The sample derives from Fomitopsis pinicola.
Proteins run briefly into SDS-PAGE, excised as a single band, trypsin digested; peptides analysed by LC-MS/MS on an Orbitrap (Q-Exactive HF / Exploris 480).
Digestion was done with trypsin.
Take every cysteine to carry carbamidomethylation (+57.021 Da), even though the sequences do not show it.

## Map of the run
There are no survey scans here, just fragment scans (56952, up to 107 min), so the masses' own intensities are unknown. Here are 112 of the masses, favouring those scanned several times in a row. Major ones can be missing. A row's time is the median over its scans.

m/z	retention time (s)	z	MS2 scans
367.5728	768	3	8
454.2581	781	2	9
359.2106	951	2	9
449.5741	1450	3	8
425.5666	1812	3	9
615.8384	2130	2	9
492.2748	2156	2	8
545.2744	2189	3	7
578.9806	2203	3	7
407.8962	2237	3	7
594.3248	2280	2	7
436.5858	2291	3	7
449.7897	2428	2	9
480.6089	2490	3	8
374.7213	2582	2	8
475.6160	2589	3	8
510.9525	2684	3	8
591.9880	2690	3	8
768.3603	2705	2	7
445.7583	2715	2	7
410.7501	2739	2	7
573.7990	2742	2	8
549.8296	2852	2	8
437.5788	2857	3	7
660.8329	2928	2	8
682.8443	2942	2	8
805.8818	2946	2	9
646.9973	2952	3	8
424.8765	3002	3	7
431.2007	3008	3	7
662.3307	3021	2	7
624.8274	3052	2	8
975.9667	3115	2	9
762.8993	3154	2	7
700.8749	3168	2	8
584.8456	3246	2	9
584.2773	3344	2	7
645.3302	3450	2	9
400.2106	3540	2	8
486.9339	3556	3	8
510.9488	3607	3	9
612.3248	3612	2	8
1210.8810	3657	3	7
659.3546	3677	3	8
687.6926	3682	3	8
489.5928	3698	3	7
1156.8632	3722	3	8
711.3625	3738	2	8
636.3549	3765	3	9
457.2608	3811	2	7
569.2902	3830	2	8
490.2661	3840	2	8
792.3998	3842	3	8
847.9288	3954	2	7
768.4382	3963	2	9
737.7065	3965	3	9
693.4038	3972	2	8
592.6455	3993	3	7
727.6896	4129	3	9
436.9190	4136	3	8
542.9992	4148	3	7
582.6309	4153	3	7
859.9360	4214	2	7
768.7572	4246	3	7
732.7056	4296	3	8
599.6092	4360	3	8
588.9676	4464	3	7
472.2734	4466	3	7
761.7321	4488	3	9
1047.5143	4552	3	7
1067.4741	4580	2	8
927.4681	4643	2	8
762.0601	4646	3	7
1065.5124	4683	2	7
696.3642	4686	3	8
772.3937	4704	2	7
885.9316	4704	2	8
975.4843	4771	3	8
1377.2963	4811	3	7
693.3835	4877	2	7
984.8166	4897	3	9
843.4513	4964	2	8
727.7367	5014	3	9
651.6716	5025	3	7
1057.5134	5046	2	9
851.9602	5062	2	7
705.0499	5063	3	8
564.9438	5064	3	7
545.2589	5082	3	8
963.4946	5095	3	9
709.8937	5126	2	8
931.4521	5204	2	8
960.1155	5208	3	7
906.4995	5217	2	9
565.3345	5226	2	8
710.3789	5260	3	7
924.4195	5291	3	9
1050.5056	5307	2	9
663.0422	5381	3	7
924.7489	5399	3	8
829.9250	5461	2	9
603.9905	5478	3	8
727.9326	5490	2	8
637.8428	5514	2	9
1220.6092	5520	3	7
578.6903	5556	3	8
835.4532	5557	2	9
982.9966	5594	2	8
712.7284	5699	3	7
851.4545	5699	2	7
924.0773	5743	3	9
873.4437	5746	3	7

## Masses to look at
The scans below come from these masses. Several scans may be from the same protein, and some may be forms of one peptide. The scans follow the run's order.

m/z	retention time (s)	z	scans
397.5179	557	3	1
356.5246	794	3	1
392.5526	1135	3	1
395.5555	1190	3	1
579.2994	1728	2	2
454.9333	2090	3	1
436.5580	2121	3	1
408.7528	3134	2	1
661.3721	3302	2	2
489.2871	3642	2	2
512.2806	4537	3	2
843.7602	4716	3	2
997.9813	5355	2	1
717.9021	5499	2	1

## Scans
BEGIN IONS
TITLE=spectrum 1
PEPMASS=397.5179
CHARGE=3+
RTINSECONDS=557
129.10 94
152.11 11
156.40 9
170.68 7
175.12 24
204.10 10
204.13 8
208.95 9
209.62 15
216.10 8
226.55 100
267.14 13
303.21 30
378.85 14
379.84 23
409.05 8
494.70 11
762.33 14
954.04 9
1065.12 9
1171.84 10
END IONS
Annotated peaks: y1 +R = 175.12; y2 +K = 303.21; y2++ = 152.11; y3++ +D = 209.62; y4++ +D = 267.14; y6 +ND = 762.33; y8-NH3++ = 494.70
Candidate: GKNENDDDKR (confidence 0.99)
Source protein: Eukaryotic translation initiation factor 4C (FOMPIDRAFT_1120317, S8EDT6, Fomitopsis schrenkii)

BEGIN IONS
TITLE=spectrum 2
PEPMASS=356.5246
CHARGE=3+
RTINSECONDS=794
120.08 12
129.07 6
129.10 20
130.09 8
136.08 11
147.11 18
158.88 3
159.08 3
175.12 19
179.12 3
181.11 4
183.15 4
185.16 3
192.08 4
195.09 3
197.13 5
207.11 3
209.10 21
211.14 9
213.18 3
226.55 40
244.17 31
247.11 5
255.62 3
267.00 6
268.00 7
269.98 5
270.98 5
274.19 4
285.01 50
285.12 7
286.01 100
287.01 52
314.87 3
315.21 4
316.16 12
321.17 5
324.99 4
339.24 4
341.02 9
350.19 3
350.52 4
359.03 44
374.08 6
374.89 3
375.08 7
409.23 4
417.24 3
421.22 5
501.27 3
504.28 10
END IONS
Annotated peaks: y1 +R = 175.12; y3 +LE = 417.24; y4 +S = 504.28; y5++ +H = 321.17; b4-H2O = 409.23; precursor-H2O+++ = 350.52
Candidate: QQIGHSLER (confidence 0.90)
Source protein: Mitochondrial carrier (FOMPIDRAFT_1023150, S8E9I7, Fomitopsis schrenkii)

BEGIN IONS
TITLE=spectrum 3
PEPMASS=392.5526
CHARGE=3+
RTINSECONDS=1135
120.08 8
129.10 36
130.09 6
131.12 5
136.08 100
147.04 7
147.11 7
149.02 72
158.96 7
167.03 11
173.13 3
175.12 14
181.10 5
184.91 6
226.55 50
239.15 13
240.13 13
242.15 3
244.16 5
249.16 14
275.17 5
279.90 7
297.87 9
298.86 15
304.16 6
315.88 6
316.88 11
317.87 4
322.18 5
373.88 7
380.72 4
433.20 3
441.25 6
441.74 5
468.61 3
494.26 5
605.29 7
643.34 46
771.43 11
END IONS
Annotated peaks: y1 +R = 175.12; y2 +E = 304.16; y3 +E = 433.20; y5 +PL = 643.34; y5++ = 322.18; y6 +K = 771.43; y7-H2O++ = 441.25; y7-NH3++ = 441.74; a2 = 249.16; imm(Y) = 136.08
Candidate: YLQKPLEER (confidence 0.98)
Source protein: W2 domain-containing protein (FOMPIDRAFT_1021680, S8EL27, Fomitopsis schrenkii)

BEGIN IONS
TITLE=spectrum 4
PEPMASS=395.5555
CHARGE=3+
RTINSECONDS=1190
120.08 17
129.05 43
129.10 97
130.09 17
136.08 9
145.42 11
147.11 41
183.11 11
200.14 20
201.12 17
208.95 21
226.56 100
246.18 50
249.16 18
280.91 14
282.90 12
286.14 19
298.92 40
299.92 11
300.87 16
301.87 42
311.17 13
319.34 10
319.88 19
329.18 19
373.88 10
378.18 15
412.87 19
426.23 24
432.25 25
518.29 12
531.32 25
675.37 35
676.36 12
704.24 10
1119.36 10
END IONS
Annotated peaks: y1 +K = 147.11; y2 +V = 246.18; y4 +AD = 432.25; y5 +V = 531.32; b2 +AK = 200.14; b3 +E = 329.18; b4 +P = 426.23; y1-H2O = 129.10; y1-NH3 = 130.09; b2-NH3 = 183.11; b3-H2O = 311.17; int. VAD = 286.14
Candidate: AKEPVEVADVK (confidence 0.99)
Source protein: W2 domain-containing protein (FOMPIDRAFT_1021680, S8EL27, Fomitopsis schrenkii)

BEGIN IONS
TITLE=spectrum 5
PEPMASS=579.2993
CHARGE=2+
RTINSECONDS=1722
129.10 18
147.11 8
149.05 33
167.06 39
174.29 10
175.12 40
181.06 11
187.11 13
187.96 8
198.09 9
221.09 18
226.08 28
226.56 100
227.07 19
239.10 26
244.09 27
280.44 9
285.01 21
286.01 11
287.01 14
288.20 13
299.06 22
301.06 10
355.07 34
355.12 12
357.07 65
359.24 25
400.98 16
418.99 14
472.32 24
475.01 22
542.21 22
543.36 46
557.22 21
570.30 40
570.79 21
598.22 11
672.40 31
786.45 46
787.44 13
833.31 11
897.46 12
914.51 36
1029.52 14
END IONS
Annotated peaks: y1 +R = 175.12; y2 +I = 288.20; y3 +A = 359.24; y4 +L = 472.32; y5 +A = 543.36; y6 +E = 672.40; y7 +N = 786.45; y8 +Q = 914.51; y9 +D = 1029.52; b2 +QD = 244.09; b2-H2O = 226.08; b2-NH3 = 227.07; b3-NH3 = 355.12; b5-NH3 = 598.22; precursor-H2O++ = 570.30; precursor-NH3++ = 570.79
Candidate: QDQNEALAIR (confidence 0.95); alternatively QDQNEALALR (confidence 0.05)
Source protein: W2 domain-containing protein (FOMPIDRAFT_1021680, S8EL27, Fomitopsis schrenkii)

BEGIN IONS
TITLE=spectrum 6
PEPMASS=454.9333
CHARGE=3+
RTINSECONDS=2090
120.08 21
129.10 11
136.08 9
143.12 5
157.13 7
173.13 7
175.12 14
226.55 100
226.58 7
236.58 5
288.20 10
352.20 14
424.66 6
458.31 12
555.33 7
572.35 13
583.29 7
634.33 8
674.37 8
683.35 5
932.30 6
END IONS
Annotated peaks: y1 +R = 175.12; y2 +L = 288.20; y4 +GI = 458.31; y5 +N = 572.35; b3 +ITH = 352.20; y5-NH3 = 555.33; b7-H2O = 674.37
Candidate: ITHPVGSVNGILR (confidence 0.90)
Source protein: Oxysterol-binding protein (DAEQUDRAFT_725323, A0A165R834, Daedalea quercina)

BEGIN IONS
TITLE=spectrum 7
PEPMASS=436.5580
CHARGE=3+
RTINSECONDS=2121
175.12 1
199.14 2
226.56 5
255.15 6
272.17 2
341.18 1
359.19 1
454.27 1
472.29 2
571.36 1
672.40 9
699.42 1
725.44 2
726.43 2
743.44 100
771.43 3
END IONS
Annotated peaks: y1 +R = 175.12; y2 +P = 272.17; y4 +SI = 472.29; y5 +V = 571.36; y6 +T = 672.40; y2-NH3 = 255.15
Candidate: DYLNETVSIPR with an M+1 precursor (confidence 0.80); alternatively DYLN(+0.98)ETVSIPR (confidence 0.05)
Source protein: Cytoplasmic protein (DAEQUDRAFT_659174, A0A165UFE4, Daedalea quercina)

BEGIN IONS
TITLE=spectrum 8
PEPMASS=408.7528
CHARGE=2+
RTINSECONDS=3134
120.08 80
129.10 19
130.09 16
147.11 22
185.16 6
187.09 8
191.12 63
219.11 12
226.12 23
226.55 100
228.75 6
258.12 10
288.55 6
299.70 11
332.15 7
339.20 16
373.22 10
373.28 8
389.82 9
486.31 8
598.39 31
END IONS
Annotated peaks: -
Candidate: not identified

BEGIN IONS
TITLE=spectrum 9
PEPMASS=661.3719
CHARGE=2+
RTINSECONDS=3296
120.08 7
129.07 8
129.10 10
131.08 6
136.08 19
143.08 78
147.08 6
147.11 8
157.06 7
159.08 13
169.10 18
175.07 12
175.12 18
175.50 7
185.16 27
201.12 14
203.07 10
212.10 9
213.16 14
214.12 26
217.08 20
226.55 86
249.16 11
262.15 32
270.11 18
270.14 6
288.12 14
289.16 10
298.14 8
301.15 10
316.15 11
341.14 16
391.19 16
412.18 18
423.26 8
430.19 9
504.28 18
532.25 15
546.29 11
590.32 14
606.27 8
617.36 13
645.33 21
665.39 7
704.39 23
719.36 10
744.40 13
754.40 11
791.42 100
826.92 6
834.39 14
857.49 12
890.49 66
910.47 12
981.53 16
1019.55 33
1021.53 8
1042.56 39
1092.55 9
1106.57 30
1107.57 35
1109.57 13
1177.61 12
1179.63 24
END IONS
Annotated peaks: y1 +K = 147.11; y3 +YL = 423.26; y5 +LE = 665.39; y8 +GST = 910.47; y9 +A = 981.53; y10 +Q = 1109.57; b2 +LV = 213.16; y1-H2O = 129.10; y10-NH3 = 1092.55; y10-H2O++ = 546.29; a2 = 185.16; imm(Y) = 136.08
Candidate: LVQAGSTLEYLK (confidence 0.90)
Source protein: W2 domain-containing protein (FOMPIDRAFT_1021680, S8EL27, Fomitopsis schrenkii)
Probable second peptide in the scan: AAASEVSSILESR, charge 2, m/z 660.34; its peaks: b2 = 143.08; y1 = 175.12; b3 = 214.12; y2 = 262.15; b4 = 301.15; y3 = 391.19; b5 = 430.19; y4 = 504.28; y5 = 617.36; y6 = 704.39; y7 = 791.42; y8 = 890.49; y10 = 1106.57

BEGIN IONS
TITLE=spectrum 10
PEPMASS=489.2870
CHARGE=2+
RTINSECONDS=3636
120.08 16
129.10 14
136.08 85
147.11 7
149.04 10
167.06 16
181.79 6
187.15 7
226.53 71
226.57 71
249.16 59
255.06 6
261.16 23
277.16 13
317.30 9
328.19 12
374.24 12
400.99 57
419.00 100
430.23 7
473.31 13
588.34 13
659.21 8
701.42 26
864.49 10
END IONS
Annotated peaks: y1 +K = 147.11; y2 +N = 261.16; y3 +L = 374.24; y4 +V = 473.31; y5 +D = 588.34; y6 +I = 701.42; y7 +Y = 864.49; b2 +LY = 277.16; y1-H2O = 129.10; a2 = 249.16; int. IDV = 328.19; imm(Y) = 136.08
Candidate: LYIDVLNK (confidence 0.99)
Source protein: W2 domain-containing protein (FOMPIDRAFT_1021680, S8EL27, Fomitopsis schrenkii)

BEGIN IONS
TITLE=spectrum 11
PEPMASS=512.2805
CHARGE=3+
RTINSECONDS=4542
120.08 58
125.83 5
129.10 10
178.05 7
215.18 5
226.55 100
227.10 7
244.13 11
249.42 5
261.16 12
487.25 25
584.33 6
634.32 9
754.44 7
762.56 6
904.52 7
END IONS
Annotated peaks: y2 +NK = 261.16; y4 +PE = 487.25; y4++ = 244.13; y5 +F = 634.32; b6 = 584.33; b8 +VA = 754.44; y1-H2O = 129.10; int. PE = 227.10; imm(F) = 120.08
Candidate: GGIKDLVAFFPENK (confidence 0.90)
Source protein: W2 domain-containing protein (FOMPIDRAFT_1021680, S8EL27, Fomitopsis schrenkii)

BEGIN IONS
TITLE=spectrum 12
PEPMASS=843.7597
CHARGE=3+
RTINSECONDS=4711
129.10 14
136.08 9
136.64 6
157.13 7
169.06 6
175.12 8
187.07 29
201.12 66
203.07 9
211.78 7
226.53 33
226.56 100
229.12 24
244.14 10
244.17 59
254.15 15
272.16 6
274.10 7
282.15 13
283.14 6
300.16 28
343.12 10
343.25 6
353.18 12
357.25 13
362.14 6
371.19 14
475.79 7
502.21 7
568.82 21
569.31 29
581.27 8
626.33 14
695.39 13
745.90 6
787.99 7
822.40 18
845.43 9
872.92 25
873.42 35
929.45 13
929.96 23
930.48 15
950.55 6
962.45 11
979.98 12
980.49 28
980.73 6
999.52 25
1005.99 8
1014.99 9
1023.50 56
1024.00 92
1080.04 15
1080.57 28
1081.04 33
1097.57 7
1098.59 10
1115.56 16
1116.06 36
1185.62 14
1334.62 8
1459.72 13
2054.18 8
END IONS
Annotated peaks: y1 +R = 175.12; y5 = 695.39; y7 +VR = 950.55; y7++ = 475.79; y9++ +GE = 568.82; y10++ +D = 626.33; y13++ +YND = 822.40; y14++ +T = 872.92; y16++ +TI = 979.98; y17++ +S = 1023.50; y18++ +I = 1080.04; y19++ +A = 1115.56; b2 +EG = 187.07; b3 +I = 300.16; b4 +A = 371.19; y17-NH3++ = 1014.99; b2-H2O = 169.06; b3-H2O = 282.15; b4-H2O = 353.18; a3 = 272.16; imm(Y) = 136.08; y9++ isotope = 569.31; y14++ isotope = 873.42; y17++ isotope = 1024.00; y19++ isotope = 1116.06
Candidate: EGIAISTITYNDDGEVRPIFYR (confidence 0.99)
Source protein: Amine oxidase (DAEQUDRAFT_730213, A0A165N4L5, Daedalea quercina)

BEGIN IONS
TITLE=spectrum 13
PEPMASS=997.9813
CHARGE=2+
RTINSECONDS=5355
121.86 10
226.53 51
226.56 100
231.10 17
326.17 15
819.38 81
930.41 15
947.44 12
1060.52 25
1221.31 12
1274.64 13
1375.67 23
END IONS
Annotated peaks: y7 = 819.38; y8 +Q = 947.44; y9 +L = 1060.52; y12 +TDV = 1375.67; y8-NH3 = 930.41; b3-H2O = 326.17; int. TE = 231.10
Candidate: EITEFTDVLQPFCNGPK (confidence 0.90)
Source protein: W2 domain-containing protein (FOMPIDRAFT_1021680, S8EL27, Fomitopsis schrenkii)

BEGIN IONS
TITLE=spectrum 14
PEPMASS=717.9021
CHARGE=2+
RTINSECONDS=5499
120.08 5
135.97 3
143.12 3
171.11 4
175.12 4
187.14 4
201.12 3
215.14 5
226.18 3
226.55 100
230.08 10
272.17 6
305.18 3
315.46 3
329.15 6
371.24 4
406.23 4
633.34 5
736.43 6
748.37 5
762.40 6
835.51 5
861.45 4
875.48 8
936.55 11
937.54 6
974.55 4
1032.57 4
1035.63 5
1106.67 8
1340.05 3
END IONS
Annotated peaks: y1 +R = 175.12; y6 = 736.43; y7 +V = 835.51; y8 +T = 936.55; y9 +V = 1035.63; y10 +A = 1106.67; b2 +ND = 230.08; b3 +V = 329.15; imm(F) = 120.08
Candidate: NDVAVTVVTTIFR (confidence 0.99)
Source protein: W2 domain-containing protein (FOMPIDRAFT_1021680, S8EL27, Fomitopsis schrenkii)
Probable second peptide in the scan: LTVTASSTTSGTAVIENLTTGK, charge 3, m/z 718.05; its peaks: b2 = 215.14; y3 = 305.18; y4 = 406.23; y8 = 875.48; y9 = 974.55

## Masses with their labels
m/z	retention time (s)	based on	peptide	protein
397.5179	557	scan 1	GKNENDDDKR	Eukaryotic translation initiation factor 4C (S8EDT6)
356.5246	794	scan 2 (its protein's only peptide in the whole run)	QQIGHSLER	Mitochondrial carrier (S8E9I7) (rests on one peptide)
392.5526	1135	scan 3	YLQKPLEER	W2 domain-containing protein (S8EL27)
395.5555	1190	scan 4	AKEPVEVADVK	W2 domain-containing protein (S8EL27)
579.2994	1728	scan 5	QDQNEALAIR	W2 domain-containing protein (S8EL27)
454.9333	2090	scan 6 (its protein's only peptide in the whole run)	ITHPVGSVNGILR	Oxysterol-binding protein (A0A165R834) (rests on one peptide)
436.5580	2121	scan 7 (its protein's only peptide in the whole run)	DYLNETVSIPR with an M+1 precursor (uncertain)	Cytoplasmic protein (A0A165UFE4) (rests on one peptide)
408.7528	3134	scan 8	unknown	-
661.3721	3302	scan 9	LVQAGSTLEYLK	W2 domain-containing protein (S8EL27)
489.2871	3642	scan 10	LYIDVLNK	W2 domain-containing protein (S8EL27)
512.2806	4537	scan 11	GGIKDLVAFFPENK	W2 domain-containing protein (S8EL27)
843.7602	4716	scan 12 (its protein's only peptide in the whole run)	EGIAISTITYNDDGEVRPIFYR	Amine oxidase (A0A165N4L5) (rests on one peptide)
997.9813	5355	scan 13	EITEFTDVLQPFCNGPK	W2 domain-containing protein (S8EL27)
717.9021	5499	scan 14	NDVAVTVVTTIFR	W2 domain-containing protein (S8EL27)

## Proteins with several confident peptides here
- Scans 3, 4, 5, 9, 10, 11, 13 and 14: 8 peptides of W2 domain-containing protein (FOMPIDRAFT_1021680, S8EL27, Fomitopsis schrenkii). These scans cover residues 58-69, 105-123, 130-138, 187-199, 217-230 and 317-343 of its 421 residues.